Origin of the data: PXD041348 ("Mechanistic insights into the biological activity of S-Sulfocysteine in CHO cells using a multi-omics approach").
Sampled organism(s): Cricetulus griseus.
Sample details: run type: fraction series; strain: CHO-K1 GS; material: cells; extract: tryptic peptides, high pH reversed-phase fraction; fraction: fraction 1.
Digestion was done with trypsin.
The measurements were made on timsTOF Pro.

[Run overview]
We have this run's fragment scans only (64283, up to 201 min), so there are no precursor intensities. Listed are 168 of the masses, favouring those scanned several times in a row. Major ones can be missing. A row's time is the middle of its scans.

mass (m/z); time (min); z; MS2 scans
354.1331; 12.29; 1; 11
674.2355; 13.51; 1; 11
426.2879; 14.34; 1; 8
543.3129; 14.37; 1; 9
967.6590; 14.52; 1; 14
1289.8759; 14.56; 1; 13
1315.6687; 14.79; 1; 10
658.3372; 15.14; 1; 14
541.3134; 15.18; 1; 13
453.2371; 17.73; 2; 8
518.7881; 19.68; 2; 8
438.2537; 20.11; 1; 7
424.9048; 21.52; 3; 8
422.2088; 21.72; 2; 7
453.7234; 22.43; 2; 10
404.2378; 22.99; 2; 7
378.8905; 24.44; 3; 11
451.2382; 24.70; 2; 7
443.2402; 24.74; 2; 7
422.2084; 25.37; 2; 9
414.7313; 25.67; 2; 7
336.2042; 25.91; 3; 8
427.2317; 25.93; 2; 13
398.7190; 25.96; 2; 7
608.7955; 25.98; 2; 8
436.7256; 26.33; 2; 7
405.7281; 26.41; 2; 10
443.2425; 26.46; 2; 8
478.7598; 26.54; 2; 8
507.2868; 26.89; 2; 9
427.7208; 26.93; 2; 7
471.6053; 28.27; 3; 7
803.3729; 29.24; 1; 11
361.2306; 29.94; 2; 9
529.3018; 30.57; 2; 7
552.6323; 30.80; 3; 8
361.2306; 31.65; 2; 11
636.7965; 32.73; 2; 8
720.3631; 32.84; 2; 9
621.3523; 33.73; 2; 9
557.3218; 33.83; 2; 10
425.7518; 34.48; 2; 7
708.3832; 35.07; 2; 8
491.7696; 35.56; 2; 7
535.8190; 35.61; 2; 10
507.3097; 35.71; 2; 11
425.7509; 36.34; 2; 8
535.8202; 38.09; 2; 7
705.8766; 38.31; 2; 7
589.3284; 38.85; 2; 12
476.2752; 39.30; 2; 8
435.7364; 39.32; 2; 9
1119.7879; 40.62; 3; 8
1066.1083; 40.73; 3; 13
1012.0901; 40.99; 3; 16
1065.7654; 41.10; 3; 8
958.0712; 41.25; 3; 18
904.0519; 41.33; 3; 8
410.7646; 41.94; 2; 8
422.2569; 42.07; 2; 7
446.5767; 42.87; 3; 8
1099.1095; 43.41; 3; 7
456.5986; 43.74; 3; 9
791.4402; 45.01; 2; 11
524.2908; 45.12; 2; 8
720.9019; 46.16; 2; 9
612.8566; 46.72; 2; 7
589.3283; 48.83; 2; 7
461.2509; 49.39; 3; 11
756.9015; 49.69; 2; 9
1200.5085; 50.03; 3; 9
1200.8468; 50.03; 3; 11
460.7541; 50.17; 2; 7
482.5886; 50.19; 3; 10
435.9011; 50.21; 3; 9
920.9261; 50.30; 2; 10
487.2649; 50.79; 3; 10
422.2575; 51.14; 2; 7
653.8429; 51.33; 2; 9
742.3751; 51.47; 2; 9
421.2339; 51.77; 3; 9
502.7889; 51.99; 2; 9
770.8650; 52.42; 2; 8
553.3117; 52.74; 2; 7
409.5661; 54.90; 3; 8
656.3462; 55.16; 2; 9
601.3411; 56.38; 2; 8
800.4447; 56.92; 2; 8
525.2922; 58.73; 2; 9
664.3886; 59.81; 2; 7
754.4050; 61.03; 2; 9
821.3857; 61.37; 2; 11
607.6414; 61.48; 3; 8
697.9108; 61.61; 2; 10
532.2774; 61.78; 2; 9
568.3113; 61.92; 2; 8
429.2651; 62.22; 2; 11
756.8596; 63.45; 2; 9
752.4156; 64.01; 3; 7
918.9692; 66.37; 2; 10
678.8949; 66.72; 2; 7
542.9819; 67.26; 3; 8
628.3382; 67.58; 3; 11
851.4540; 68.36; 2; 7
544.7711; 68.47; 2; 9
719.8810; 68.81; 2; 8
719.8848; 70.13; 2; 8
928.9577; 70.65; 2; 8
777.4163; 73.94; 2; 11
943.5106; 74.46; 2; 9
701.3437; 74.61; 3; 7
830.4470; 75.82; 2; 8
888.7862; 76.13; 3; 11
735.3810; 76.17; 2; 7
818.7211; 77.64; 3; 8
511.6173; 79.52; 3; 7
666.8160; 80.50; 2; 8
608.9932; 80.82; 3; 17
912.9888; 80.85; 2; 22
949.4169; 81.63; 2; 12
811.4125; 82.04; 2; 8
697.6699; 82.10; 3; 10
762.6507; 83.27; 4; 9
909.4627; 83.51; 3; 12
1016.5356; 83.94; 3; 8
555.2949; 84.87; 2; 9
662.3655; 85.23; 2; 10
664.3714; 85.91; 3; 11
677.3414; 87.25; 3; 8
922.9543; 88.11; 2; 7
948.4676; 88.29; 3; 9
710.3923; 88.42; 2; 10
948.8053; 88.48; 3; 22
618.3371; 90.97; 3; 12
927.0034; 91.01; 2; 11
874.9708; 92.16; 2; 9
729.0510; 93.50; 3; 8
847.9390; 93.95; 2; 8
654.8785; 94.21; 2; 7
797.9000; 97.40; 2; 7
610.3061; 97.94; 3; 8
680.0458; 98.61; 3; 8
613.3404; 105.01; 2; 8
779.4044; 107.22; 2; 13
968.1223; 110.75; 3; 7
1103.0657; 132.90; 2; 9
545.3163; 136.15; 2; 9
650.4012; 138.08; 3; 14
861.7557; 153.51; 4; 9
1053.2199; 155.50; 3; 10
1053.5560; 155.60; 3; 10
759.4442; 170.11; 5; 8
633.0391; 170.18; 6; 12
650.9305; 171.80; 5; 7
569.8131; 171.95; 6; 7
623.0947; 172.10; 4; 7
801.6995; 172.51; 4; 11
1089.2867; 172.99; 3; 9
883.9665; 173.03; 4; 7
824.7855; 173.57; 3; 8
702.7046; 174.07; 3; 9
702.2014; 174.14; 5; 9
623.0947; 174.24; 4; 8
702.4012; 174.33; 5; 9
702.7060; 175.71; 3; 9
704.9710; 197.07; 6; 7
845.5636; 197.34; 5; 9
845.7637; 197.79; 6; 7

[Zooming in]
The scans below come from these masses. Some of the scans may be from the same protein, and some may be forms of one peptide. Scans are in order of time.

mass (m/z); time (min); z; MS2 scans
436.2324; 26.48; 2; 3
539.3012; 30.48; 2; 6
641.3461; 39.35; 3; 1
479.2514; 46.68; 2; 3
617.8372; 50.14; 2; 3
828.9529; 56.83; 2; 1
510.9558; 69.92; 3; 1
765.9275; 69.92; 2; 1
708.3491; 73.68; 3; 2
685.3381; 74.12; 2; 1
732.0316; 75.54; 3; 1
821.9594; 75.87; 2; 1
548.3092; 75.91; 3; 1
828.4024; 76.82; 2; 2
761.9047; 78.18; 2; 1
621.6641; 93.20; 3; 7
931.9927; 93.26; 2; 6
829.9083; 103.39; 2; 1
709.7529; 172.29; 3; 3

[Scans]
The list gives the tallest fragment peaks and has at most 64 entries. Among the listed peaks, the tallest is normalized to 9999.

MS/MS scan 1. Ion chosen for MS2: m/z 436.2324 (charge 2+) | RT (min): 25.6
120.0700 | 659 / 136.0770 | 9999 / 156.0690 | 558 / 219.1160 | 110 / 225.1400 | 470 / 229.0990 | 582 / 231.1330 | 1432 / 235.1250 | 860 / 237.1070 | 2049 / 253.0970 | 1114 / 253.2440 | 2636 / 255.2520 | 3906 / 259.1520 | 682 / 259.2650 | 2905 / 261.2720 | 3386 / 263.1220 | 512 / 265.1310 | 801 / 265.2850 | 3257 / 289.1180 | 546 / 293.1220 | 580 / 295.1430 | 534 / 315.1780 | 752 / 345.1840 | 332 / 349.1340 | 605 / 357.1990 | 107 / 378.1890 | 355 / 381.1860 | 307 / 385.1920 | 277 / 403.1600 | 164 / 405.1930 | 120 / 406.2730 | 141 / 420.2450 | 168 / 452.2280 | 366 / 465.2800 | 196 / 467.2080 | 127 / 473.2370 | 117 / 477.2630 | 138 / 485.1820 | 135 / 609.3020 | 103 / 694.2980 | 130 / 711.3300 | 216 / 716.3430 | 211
Identified fragments: no assignments
Likeliest peptide: unidentified

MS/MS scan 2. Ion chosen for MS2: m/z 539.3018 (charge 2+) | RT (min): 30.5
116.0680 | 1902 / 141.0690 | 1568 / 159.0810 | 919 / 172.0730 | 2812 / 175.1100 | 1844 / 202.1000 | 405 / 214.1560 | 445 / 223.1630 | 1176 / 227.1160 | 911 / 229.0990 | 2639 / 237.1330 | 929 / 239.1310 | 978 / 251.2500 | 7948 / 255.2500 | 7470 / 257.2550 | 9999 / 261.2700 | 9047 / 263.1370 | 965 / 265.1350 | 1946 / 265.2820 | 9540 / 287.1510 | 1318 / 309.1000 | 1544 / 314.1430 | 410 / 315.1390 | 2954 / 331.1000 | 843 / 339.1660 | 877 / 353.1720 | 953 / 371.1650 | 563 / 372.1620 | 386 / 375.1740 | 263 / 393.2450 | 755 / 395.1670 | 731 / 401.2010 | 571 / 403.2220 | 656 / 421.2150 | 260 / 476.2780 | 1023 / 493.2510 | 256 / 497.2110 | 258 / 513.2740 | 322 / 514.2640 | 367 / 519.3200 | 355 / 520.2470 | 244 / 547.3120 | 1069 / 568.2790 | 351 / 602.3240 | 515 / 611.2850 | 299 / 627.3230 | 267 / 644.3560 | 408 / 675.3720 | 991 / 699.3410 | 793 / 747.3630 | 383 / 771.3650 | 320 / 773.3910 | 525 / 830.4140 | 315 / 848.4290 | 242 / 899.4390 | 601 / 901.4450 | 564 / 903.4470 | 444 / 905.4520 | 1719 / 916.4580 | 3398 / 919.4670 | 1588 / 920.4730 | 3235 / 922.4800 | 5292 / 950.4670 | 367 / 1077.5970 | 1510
Identified fragments: y5 = 602.3240 | b2 +[+304.2071]-GN = 476.2780 | b3 +A = 547.3120 | b4 +Q = 675.3720 | y4-H2O = 513.2740 | y4-NH3 = 514.2640 | y6-NH3 = 699.3410 | a3 = 519.3200 | prec = 1077.5970
Likeliest peptide: [+304.2071]-GNAQIDR
Probability: 0.85
Also possible: other, probability 0.15
Protein: MHC class I antigen Hm1-C5 (Q8MHC1)

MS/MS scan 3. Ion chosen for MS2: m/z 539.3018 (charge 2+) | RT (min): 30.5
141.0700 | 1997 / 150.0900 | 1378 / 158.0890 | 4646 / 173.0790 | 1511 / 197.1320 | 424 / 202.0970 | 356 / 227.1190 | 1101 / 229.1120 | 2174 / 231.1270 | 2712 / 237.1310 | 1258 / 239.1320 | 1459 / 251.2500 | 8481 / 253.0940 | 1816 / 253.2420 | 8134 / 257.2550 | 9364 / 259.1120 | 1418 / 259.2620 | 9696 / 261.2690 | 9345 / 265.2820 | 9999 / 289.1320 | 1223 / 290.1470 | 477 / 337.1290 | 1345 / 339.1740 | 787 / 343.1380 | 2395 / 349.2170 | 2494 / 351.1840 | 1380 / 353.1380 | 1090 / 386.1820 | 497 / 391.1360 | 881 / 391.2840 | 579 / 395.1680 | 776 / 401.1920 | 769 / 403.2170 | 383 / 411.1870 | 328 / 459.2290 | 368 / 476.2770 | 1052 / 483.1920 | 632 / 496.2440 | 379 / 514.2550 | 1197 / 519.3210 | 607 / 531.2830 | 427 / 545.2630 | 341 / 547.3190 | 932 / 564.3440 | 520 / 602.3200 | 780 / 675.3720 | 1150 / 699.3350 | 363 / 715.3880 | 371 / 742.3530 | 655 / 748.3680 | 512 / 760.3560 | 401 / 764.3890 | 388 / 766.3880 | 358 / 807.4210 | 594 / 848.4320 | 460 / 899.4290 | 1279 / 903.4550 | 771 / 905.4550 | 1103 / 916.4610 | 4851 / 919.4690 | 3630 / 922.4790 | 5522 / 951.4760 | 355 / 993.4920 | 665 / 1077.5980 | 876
The same precursor as scan 2 and at about the same time. Shared peaks include scan 2's b2, b3, b4 and y5.
Identified fragments: y2 +DR = 290.1470 | y4 +QI = 531.2830 | y5 +A = 602.3200 | b2 +[+304.2071]-GN = 476.2770 | b3 +A = 547.3190 | b4 +Q = 675.3720 | y4-NH3 = 514.2550 | y6-NH3 = 699.3350 | a3 = 519.3210 | prec = 1077.5980
Likeliest peptide: [+304.2071]-GNAQIDR
Probability: 0.90
Protein: MHC class I antigen Hm1-C5 (Q8MHC1)

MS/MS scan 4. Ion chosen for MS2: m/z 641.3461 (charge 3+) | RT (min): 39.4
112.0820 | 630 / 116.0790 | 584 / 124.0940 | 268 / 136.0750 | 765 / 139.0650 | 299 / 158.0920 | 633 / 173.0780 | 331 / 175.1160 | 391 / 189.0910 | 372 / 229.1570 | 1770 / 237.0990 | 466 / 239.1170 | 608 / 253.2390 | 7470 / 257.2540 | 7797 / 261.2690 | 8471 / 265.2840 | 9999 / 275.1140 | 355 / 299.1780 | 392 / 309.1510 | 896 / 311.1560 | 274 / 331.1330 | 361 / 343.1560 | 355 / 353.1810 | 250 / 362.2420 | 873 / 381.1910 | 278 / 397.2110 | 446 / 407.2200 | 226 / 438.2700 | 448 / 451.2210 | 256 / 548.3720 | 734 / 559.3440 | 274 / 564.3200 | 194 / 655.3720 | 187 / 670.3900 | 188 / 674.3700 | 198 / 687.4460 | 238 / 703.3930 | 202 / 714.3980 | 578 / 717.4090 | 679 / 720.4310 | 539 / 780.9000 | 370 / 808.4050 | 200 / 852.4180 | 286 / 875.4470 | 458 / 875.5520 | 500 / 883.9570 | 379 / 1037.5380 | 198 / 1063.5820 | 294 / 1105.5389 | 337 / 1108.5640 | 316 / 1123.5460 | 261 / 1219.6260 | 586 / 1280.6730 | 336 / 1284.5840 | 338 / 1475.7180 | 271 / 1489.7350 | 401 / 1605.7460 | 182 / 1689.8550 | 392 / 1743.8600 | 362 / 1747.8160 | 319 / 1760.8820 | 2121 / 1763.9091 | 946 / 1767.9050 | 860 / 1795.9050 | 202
Identified fragments: y2 +PK[+304.2071] = 548.3720 | y5 +GNR = 875.5520 | y5²⁺ = 438.2700 | y11²⁺ = 780.9000 | b1 +[+304.2071]-G = 362.2420 | b4 +PQS = 674.3700 | y3-NH3 = 687.4460 | a3 = 559.3440
Likeliest peptide: [+304.2071]-GPQSEEDGNRPK[+304.2071]
Probability: 0.90
Protein: Corrinoid adenosyltransferase MMAB (Mmab, A0A9J7FZ58)

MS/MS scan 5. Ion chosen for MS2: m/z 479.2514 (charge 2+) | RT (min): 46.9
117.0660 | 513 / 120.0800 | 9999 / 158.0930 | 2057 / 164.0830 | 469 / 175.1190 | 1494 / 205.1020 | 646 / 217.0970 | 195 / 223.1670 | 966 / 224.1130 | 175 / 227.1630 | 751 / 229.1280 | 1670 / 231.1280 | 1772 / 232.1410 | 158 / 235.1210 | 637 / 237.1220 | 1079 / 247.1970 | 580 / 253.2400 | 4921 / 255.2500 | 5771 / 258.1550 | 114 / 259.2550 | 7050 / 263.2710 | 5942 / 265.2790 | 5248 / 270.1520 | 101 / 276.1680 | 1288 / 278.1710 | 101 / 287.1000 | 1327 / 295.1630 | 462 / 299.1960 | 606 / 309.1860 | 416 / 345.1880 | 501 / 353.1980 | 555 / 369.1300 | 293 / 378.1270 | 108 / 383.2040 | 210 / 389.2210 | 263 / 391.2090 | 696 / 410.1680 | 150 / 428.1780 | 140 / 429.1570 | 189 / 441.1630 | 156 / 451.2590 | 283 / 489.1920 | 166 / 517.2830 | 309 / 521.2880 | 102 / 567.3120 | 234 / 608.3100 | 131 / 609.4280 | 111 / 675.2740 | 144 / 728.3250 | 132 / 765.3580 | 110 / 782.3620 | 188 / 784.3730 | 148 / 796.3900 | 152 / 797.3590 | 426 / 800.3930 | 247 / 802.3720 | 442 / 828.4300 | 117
Identified fragments: no assignments
Likeliest peptide: not identified

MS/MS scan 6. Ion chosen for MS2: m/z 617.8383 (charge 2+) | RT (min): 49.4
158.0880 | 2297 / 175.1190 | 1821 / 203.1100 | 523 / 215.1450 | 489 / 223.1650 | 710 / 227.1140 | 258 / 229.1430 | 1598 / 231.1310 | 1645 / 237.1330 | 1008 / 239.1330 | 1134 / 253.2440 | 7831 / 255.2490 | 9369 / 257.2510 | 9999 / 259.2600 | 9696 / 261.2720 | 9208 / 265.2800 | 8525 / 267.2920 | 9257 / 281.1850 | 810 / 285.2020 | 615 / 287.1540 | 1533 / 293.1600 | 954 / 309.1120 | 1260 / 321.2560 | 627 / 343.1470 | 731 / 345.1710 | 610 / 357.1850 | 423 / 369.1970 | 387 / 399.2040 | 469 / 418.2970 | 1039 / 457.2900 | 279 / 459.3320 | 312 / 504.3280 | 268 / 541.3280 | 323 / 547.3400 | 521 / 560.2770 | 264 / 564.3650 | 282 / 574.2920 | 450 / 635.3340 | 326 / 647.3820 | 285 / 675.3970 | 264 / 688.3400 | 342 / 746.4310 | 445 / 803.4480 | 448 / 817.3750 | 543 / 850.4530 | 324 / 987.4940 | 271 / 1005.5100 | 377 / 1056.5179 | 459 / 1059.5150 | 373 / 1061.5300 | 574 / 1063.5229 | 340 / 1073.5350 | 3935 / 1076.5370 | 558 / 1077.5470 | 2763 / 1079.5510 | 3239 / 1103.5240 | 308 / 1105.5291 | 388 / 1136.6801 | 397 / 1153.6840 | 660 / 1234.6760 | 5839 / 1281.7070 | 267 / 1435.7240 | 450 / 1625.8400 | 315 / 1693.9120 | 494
Identified fragments: y1 +R = 175.1190 | y6 = 560.2770 | y7 +Q = 688.3400 | y8 +E = 817.3750 | b1 +[+304.2071]-L = 418.2970 | b2 +E = 547.3400 | b3 +Q = 675.3970 | b4 +A = 746.4310 | b5 +G = 803.4480
Likeliest peptide: [+304.2071]-LEQAGAADR
Probability: 0.90
Protein: MHC class I antigen Hm1-C5 (Q8MHC1)

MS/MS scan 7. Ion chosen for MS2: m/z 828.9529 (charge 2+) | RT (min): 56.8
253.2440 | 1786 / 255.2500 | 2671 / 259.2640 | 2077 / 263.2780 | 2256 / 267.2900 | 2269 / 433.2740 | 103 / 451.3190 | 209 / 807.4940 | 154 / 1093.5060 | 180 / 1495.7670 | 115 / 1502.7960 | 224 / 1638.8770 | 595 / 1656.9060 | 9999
Identified fragments: y1 +K[+304.2071] = 451.3190 | y4 +NEL = 807.4940 | b1 +[+304.2071]-Q = 433.2740 | b7 = 1093.5060 | prec = 1656.9060
Likeliest peptide: [+304.2071]-QSSQDNELK[+304.2071]
Probability: 0.90
Protein: peptidylprolyl isomerase (Ppig, G3GU87)

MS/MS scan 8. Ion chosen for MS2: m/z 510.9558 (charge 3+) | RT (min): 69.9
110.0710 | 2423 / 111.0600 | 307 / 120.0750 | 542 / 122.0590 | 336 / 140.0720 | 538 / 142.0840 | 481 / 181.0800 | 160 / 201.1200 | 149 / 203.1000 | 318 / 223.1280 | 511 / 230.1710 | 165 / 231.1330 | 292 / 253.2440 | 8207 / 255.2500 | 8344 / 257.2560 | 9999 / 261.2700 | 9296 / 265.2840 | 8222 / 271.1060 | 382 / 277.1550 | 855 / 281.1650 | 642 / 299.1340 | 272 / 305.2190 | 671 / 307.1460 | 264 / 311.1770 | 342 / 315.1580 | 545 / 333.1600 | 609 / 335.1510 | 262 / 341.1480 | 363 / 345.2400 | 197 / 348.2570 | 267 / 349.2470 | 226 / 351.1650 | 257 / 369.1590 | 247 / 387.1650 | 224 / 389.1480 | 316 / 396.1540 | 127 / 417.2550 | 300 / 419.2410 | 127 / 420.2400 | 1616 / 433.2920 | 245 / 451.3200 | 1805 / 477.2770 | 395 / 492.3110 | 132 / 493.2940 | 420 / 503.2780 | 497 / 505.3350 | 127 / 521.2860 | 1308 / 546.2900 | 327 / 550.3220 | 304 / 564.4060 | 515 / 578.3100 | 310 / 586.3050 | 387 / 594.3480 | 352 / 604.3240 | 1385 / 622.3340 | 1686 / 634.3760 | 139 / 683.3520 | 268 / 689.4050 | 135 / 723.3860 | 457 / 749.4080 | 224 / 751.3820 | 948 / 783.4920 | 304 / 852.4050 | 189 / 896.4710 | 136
Identified fragments: y1 +K[+304.2071] = 451.3200 | y2 +L = 564.4060 | b1 +[+304.2071]-D = 420.2400 | b2 +T = 521.2860 | b3 +T = 622.3340 | b4 +E = 751.3820 | b2-H2O = 503.2780 | b3-H2O = 604.3240 | a2 = 493.2940 | a3 = 594.3480 | a4 = 723.3860
Likeliest peptide: [+304.2071]-DTTETDLK[+304.2071]
Probability: 0.90
Protein: von Willebrand factor A domain-containing protein 8 (Vwa8, G3HGT4)

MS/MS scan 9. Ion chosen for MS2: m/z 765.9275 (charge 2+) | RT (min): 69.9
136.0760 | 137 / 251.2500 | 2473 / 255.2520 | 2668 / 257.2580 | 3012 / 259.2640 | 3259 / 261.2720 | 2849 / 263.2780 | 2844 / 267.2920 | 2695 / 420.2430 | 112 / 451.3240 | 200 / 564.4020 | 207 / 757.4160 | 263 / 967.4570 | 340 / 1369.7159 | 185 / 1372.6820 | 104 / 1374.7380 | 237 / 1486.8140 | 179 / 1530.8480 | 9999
The same neutral mass as scan 8, at another charge and at about the same time. Shared peaks include that scan's b1, y1 and y2.
Identified fragments: y1 +K[+304.2071] = 451.3240 | y2 +L = 564.4020 | b1 +[+304.2071]-D = 420.2430 | b6 = 967.4570 | prec-NH3²⁺ = 757.4160 | prec = 1530.8480
Likeliest peptide: [+304.2071]-DTTETDLK[+304.2071]
Probability: 0.90
Protein: von Willebrand factor A domain-containing protein 8 (Vwa8, G3HGT4)

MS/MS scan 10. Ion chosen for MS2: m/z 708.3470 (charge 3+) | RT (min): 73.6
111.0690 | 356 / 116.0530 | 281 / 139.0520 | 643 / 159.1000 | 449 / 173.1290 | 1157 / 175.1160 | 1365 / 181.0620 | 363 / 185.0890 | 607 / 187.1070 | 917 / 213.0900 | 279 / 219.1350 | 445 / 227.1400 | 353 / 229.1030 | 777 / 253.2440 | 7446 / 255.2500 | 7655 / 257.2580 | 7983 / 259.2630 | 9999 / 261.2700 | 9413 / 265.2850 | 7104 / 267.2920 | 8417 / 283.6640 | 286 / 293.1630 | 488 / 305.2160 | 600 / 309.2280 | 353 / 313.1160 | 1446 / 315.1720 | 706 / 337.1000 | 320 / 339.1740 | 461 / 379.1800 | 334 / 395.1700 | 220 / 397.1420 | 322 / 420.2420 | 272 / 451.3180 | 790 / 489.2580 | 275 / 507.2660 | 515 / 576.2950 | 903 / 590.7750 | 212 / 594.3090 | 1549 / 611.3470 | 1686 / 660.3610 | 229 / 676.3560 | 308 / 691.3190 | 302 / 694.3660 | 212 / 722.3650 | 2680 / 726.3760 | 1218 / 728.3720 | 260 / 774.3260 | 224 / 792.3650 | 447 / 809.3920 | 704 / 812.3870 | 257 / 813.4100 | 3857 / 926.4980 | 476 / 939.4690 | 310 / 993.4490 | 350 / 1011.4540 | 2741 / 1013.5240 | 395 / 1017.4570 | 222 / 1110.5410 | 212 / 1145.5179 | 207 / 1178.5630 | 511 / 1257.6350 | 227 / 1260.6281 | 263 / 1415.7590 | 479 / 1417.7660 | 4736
Identified fragments: y1 +K[+304.2071] = 451.3180 | y2 +C[+57.0215] = 611.3470 | y3 +D = 726.3760 | y4 +S = 813.4100 | y5 +L = 926.4980 | y6 +S = 1013.5240 | b1 +[+304.2071]-D = 420.2420 | b2 +S = 507.2660 | b3 +S = 594.3090 | b4 +Q = 722.3650 | b5 +S = 809.3920 | b7 +SD = 1011.4540 | b8 +V = 1110.5410 | b2-H2O = 489.2580 | b3-H2O = 576.2950 | b5-NH3 = 792.3650 | b7-H2O = 993.4490 | a4 = 694.3660 | tag ion = 305.2160
Likeliest peptide: [+304.2071]-DSSQSSDVSLSDC[+57.0215]K[+304.2071]
Probability: 0.90
Protein: MHC class I antigen Hm1-C5 (Q8MHC1)

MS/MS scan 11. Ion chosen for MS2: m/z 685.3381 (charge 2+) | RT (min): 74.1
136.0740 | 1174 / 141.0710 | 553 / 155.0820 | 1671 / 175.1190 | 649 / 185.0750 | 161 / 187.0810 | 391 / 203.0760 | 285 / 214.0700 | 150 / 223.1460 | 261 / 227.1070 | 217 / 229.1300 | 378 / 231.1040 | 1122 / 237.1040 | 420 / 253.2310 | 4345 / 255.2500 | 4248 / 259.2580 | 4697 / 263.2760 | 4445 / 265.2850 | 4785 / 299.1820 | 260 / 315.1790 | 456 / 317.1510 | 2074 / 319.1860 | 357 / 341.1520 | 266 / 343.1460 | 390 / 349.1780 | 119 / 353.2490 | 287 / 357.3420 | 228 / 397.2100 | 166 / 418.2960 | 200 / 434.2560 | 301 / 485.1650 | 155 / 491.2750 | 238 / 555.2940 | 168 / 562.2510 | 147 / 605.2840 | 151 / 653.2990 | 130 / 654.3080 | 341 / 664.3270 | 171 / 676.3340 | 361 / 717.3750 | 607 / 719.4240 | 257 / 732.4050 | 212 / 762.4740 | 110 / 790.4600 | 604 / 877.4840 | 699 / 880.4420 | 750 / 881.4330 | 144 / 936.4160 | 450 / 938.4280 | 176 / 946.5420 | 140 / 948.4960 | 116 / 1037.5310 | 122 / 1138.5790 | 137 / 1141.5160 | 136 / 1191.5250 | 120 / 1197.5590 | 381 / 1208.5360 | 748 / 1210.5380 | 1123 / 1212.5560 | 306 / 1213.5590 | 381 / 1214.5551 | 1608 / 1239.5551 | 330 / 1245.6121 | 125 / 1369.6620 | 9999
Identified fragments: y1 +R = 175.1190 | y4 +YWE = 653.2990 | y7 +GPE = 936.4160 | b1 +[+304.2071]-E = 434.2560 | b2 +G = 491.2750 | b4 +PE = 717.3750 | b5 +Y = 880.4420 | prec-H2O²⁺ = 676.3340 | prec = 1369.6620 | Imm-Y = 136.0740
Likeliest peptide: [+304.2071]-EGPEYWER
Probability: 0.90
Protein: a variant or close relative of MHC class I antigen Hm1-C5 (Q8MHC1)

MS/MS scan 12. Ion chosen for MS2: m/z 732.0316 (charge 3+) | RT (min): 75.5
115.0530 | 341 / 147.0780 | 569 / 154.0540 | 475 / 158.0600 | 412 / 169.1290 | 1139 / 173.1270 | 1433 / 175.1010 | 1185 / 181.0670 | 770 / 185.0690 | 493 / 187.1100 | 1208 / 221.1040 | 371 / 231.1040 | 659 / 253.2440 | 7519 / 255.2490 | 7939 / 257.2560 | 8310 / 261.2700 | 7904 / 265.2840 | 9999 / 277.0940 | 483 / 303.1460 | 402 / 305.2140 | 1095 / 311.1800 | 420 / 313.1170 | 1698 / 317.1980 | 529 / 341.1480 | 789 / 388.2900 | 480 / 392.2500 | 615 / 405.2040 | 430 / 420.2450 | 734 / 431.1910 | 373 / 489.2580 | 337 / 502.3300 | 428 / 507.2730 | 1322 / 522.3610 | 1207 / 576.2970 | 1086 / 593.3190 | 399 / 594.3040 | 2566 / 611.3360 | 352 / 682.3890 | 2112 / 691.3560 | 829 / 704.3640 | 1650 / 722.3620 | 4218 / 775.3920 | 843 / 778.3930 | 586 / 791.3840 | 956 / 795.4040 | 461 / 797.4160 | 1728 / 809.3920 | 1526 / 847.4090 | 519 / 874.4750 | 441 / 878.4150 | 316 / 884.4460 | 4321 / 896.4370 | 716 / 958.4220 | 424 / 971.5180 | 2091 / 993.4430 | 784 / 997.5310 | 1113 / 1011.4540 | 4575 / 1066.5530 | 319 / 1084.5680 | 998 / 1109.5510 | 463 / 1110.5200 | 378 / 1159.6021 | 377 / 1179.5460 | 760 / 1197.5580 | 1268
Against scan 10, the neutral mass is about 71.05 Da heavier. The peaks in common include scan 10's b1, b2, b3, b4, b5, b7 and b8. Shifted by that mass: that scan's y1 to 522.3610 (y2 here), y2 to 682.3890 (y3 here), y3 to 797.4160 (y4 here), y4 to 884.4460 (y5 here), y5 to 997.5310 (y6 here).
Identified fragments: y2 +K[+304.2071]A = 522.3610 | y3 +C[+57.0215] = 682.3890 | y4 +D = 797.4160 | y5 +S = 884.4460 | y6 +L = 997.5310 | y7 +S = 1084.5680 | b1 +[+304.2071]-D = 420.2450 | b2 +S = 507.2730 | b3 +S = 594.3040 | b4 +Q = 722.3620 | b5 +S = 809.3920 | b6 +S = 896.4370 | b7 +D = 1011.4540 | b8 +V = 1110.5200 | b9 +S = 1197.5580 | y7-H2O = 1066.5530 | b2-H2O = 489.2580 | b3-H2O = 576.2970 | b4-H2O = 704.3640 | b5-H2O = 791.3840 | b6-H2O = 878.4150 | b7-H2O = 993.4430 | b9-H2O = 1179.5460 | a1 = 392.2500 | int SDC[+57.0215]K[+304.2071] = 795.4040 | tag ion = 305.2140
Likeliest peptide: [+304.2071]-DSSQSSDVSLSDC[+57.0215]K[+304.2071]A
Probability: 0.99
Protein: MHC class I antigen Hm1-C5 (Q8MHC1)
Probably co-isolated: [+304.2071]-SPSDSSTASTPVTEQIER, charge 3, m/z 732.70; its peaks: b4 = 691.3560 | y6 = 775.3920 | b5 = 778.3930 | y8 = 971.5180 | y10 = 1159.6021

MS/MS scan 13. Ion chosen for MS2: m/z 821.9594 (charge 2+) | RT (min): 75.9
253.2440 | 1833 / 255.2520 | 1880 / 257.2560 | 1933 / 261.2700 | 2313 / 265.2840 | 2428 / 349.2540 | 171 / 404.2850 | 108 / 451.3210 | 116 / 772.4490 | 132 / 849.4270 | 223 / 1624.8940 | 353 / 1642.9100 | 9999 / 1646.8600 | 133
Identified fragments: y1 +K[+304.2071] = 451.3210 | b1 +[+304.2071]-V = 404.2850 | b5 = 849.4270 | prec = 1642.9100
Likeliest peptide: [+304.2071]-VESNDTLEK[+304.2071]
Probability: 0.90
Protein: Ceramide synthase 5 (Cers5, A0A8C2LR61)

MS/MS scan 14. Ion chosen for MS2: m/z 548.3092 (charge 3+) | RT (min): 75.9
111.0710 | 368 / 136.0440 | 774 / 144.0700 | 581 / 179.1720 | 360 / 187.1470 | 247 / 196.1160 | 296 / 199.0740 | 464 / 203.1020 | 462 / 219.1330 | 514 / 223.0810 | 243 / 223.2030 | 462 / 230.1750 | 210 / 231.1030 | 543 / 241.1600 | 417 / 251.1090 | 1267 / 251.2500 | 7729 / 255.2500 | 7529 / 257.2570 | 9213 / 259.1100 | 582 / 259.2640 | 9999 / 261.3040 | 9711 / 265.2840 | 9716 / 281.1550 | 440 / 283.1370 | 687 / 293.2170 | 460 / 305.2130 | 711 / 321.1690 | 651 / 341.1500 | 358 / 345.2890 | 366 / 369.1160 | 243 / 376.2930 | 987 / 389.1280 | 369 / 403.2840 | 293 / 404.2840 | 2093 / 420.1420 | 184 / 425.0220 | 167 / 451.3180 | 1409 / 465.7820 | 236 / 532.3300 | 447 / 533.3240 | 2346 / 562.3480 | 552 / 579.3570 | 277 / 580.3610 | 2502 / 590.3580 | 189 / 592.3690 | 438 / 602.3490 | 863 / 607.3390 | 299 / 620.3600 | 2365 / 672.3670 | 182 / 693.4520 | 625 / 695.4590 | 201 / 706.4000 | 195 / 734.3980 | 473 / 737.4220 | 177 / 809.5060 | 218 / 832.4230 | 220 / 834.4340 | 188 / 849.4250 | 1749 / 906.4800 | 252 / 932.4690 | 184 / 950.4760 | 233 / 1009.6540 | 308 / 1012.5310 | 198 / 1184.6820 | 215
The same neutral mass as scan 13, in a different charge state and at about the same time. The peaks in common include scan 13's b1, b5 and y1.
Identified fragments: y1 +K[+304.2071] = 451.3180 | y2 +E = 580.3610 | y3 +L = 693.4520 | b1 +[+304.2071]-V = 404.2840 | b2 +E = 533.3240 | b3 +S = 620.3600 | b4 +N = 734.3980 | b5 +D = 849.4250 | b6 +T = 950.4760 | y2-H2O = 562.3480 | b3-H2O = 602.3490 | b6-H2O = 932.4690 | a4 = 706.4000 | tag ion = 305.2130
Likeliest peptide: [+304.2071]-VESNDTLEK[+304.2071]
Probability: 0.99
Protein: Ceramide synthase 5 (Cers5, A0A8C2LR61)

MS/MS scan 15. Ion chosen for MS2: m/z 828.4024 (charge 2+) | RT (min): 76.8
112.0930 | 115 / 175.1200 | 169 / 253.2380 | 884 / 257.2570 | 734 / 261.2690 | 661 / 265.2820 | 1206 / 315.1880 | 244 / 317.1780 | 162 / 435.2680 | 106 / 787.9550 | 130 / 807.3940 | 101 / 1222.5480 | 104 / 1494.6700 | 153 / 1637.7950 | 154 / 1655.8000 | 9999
Identified fragments: y1 +R = 175.1200 | y10 = 1222.5480 | prec = 1655.8000
Likeliest peptide: [+304.2071]-EGPEYWEGQTR
Probability: 0.60
Also possible: other, probability 0.40
Protein: MHC class I antigen Hm1-C5 (Q8MHC1), if the peptide is right

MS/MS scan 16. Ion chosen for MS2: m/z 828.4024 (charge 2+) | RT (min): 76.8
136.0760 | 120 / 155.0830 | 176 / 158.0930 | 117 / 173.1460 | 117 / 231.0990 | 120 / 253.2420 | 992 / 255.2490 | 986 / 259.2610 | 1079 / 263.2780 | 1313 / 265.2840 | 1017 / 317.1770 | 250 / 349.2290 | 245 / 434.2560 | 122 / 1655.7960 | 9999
Identified fragments: b1 +[+304.2071]-E = 434.2560 | y1-NH3 = 158.0930 | prec = 1655.7960 | Imm-Y = 136.0760
Likeliest peptide: [+304.2071]-EGPEYWEGQTR
Probability: 0.60
Also possible: other, probability 0.40
Protein: MHC class I antigen Hm1-C5 (Q8MHC1), if the peptide is right

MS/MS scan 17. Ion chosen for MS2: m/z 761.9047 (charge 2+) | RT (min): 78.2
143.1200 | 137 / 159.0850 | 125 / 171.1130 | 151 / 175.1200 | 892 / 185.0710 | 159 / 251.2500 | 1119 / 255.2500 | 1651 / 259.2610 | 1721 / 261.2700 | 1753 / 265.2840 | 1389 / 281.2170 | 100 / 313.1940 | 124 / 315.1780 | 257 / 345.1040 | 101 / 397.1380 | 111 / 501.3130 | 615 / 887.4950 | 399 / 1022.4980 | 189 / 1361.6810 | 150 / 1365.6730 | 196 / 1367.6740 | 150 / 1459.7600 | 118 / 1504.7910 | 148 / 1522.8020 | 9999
Identified fragments: y1 +R = 175.1200 | y5 = 501.3130 | y9 = 887.4950 | b7 = 1022.4980 | prec = 1522.8020
Likeliest peptide: [+304.2071]-SEDTGLDGVVAR
Probability: 0.90
Protein: Ubiquitin carboxyl-terminal hydrolase 19 (Usp19, A0A9J7FXB4)

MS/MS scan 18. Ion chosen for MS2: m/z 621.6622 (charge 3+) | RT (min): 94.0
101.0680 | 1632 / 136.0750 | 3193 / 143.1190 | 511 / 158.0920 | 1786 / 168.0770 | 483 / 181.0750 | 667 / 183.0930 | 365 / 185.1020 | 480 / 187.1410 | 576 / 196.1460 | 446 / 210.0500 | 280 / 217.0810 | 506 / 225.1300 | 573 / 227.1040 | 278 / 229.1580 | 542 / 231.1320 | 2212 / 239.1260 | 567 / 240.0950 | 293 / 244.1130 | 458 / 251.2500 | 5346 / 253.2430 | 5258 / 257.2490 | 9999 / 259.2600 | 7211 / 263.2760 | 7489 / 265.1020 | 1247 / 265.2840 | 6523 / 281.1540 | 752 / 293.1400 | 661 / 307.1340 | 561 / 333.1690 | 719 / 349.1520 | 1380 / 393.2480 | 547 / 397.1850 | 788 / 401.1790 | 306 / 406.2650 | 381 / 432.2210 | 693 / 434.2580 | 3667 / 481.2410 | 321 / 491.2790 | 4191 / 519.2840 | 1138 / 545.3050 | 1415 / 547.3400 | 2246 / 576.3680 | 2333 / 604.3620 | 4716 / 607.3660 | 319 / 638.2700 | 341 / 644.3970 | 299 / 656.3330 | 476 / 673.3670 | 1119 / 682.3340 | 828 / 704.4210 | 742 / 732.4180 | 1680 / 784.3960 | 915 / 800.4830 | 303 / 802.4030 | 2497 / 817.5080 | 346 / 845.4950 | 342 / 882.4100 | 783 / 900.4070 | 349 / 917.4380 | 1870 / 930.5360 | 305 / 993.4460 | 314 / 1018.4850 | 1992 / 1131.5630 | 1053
Identified fragments: y3 +QER = 432.2210 | y4 +L = 545.3050 | y5 +Q = 673.3670 | y6 +E = 802.4030 | y7 +D = 917.4380 | y8 +T = 1018.4850 | y9 +L = 1131.5630 | b1 +[+304.2071]-E = 434.2580 | b2 +G = 491.2790 | b3 +L = 604.3620 | b4 +Q = 732.4180 | b5 +L = 845.4950 | y1-NH3 = 158.0920 | y5-NH3 = 656.3330 | y6-H2O = 784.3960 | y7-NH3 = 900.4070 | a1 = 406.2650 | a3 = 576.3680 | a5 = 817.5080
Likeliest peptide: [+304.2071]-EGLQLTDEQLQER
Probability: 0.99
Protein: von Willebrand factor A domain-containing protein 8 (Vwa8, G3HGT4)

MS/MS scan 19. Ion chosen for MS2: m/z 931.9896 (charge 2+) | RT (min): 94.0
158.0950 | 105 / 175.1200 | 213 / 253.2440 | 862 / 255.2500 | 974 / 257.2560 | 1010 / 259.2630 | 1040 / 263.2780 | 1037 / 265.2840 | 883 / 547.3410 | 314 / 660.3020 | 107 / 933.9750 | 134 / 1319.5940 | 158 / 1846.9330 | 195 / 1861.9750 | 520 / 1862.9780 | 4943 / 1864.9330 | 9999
Identified fragments: y1 +R = 175.1200 | y1-NH3 = 158.0950 | prec = 1862.9780
Likeliest peptide: [+304.2071]-EGLQLTDEQLQER
Probability: 0.60
Also possible: other, probability 0.40
Protein: von Willebrand factor A domain-containing protein 8 (Vwa8, G3HGT4), if the peptide is right

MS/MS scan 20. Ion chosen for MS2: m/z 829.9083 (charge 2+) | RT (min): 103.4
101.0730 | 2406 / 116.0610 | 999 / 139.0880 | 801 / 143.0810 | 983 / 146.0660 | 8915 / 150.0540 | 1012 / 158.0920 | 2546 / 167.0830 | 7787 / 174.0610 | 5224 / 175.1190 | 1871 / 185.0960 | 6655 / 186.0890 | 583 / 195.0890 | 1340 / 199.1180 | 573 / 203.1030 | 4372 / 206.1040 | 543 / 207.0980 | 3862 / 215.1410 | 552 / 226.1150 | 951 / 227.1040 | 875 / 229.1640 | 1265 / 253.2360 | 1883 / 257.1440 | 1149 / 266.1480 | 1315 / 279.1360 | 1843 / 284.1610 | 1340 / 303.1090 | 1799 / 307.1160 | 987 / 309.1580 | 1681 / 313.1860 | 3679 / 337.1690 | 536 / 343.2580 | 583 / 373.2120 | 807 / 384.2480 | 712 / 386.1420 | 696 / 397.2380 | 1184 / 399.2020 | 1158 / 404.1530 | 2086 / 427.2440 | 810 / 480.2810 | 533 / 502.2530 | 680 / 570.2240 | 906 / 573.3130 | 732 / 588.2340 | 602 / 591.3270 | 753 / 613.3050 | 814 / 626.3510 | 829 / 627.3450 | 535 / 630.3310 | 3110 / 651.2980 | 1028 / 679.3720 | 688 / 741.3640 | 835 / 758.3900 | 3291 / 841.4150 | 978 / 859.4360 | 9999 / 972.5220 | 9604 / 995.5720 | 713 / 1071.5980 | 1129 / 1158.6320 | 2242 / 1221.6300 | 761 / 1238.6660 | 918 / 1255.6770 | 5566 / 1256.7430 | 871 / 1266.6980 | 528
Identified fragments: y1 +R = 175.1190 | y5 = 573.3130 | y6 +G = 630.3310 | y7 +Q = 758.3900 | y8 +T = 859.4360 | y9 +L = 972.5220 | y10 +V = 1071.5980 | y11 +S = 1158.6320 | y12 +P = 1255.6770 | b1 +[+42.0106]-M = 174.0610 | b3 +ET = 404.1530 | b5 +PS = 588.2340 | y1-NH3 = 158.0920 | y6-NH3 = 613.3050 | y7-NH3 = 741.3640 | y8-H2O = 841.4150 | y12-NH3 = 1238.6660 | b3-H2O = 386.1420 | b5-H2O = 570.2240 | a1 = 146.0660 | int AA = 143.0810 | int QG = 186.0890 | int LT = 215.1410 | int PSV-H2O = 266.1480 | int PSV = 284.1610 | int AAQQ = 399.2020 | int PSVLTQ = 626.3510
Likeliest peptide: [+42.0106]-METPSVLTQGAAQQR
Probability: 0.99
Protein: Cytosolic endo-beta-N-acetylglucosaminidase (Engase, A0A9J7JXW9)

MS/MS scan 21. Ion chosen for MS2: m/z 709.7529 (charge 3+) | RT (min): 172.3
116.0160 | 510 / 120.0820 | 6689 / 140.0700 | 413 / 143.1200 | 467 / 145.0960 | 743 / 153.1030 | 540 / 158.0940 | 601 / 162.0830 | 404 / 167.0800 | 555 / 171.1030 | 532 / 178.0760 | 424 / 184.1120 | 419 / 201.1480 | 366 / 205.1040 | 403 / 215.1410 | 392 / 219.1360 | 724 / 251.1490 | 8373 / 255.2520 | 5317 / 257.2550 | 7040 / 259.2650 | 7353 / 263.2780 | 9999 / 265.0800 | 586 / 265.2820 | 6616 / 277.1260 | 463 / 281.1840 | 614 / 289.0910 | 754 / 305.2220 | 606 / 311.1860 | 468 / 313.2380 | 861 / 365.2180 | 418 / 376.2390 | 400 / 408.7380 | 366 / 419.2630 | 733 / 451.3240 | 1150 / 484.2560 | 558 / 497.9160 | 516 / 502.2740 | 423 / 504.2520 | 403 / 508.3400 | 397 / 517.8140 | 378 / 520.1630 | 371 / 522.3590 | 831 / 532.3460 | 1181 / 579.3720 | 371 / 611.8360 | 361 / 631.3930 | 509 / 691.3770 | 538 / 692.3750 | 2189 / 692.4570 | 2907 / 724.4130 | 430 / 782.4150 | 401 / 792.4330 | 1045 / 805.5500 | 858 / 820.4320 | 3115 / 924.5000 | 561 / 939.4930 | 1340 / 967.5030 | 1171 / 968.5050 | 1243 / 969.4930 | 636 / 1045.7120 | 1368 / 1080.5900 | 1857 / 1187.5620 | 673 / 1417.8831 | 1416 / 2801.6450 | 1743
Identified fragments: y1 +K[+304.2071] = 451.3240 | y2 +A = 522.3590 | y4 +GL = 692.4570 | y5 +I = 805.5500 | b1 +[+304.2071]-N = 419.2630 | b2 +I = 532.3460 | b3 +C[+57.0215] = 692.3750 | b4 +Q = 820.4320 | b5 +F = 967.5030 | b6 +L = 1080.5900 | y10-H2O = 1417.8831 | Imm-F = 120.0820 | b5 M+1 = 968.5050
Likeliest peptide: [+304.2071]-NIC[+57.0215]QFLIEIGLAK[+304.2071]
Probability: 0.99
Protein: Eukaryotic translation initiation factor 1 (Eif1, G3HLU5)

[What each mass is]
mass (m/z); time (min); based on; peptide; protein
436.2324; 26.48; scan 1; unknown; -
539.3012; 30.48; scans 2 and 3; [+304.2071]-GNAQIDR; MHC class I antigen Hm1-C5 (Q8MHC1)
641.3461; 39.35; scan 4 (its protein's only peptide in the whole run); [+304.2071]-GPQSEEDGNRPK[+304.2071]; Mmab (rests on one peptide)
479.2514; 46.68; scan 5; unknown; -
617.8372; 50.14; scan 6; [+304.2071]-LEQAGAADR; MHC class I antigen Hm1-C5 (Q8MHC1)
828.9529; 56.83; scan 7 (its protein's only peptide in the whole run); [+304.2071]-QSSQDNELK[+304.2071]; Ppig (rests on one peptide)
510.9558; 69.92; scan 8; [+304.2071]-DTTETDLK[+304.2071]; Vwa8
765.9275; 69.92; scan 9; [+304.2071]-DTTETDLK[+304.2071]; Vwa8
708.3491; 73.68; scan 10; [+304.2071]-DSSQSSDVSLSDC[+57.0215]K[+304.2071]; MHC class I antigen Hm1-C5 (Q8MHC1)
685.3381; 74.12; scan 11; [+304.2071]-EGPEYWER; a variant or close relative of MHC class I antigen Hm1-C5 (Q8MHC1)
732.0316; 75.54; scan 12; [+304.2071]-DSSQSSDVSLSDC[+57.0215]K[+304.2071]A; MHC class I antigen Hm1-C5 (Q8MHC1)
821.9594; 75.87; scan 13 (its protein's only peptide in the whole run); [+304.2071]-VESNDTLEK[+304.2071]; Cers5 (rests on one peptide)
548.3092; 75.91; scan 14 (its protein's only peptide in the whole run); [+304.2071]-VESNDTLEK[+304.2071]; Cers5 (rests on one peptide)
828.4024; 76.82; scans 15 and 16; [+304.2071]-EGPEYWEGQTR (uncertain); MHC class I antigen Hm1-C5 (Q8MHC1), if the peptide is right
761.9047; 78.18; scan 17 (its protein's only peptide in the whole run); [+304.2071]-SEDTGLDGVVAR; Usp19 (rests on one peptide)
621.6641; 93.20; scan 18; [+304.2071]-EGLQLTDEQLQER; Vwa8
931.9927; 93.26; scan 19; [+304.2071]-EGLQLTDEQLQER (uncertain); Vwa8, if the peptide is right
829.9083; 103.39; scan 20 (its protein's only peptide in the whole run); [+42.0106]-METPSVLTQGAAQQR; Engase (rests on one peptide)
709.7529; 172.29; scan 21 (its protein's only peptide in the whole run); [+304.2071]-NIC[+57.0215]QFLIEIGLAK[+304.2071]; Eif1 (rests on one peptide)

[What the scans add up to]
- Scans 2, 3, 6, 10, 11 and 12: 5 peptides of MHC class I antigen Hm1-C5 (Q8MHC1) or of its close relatives. Scans 15 and 16 may belong here too.
- Scans 8, 9 and 18: 2 peptides of von Willebrand factor A domain-containing protein 8 (Vwa8, G3HGT4). These scans cover residues 138-145 and 554-566 of its 1905 residues. Scan 19 may belong here too.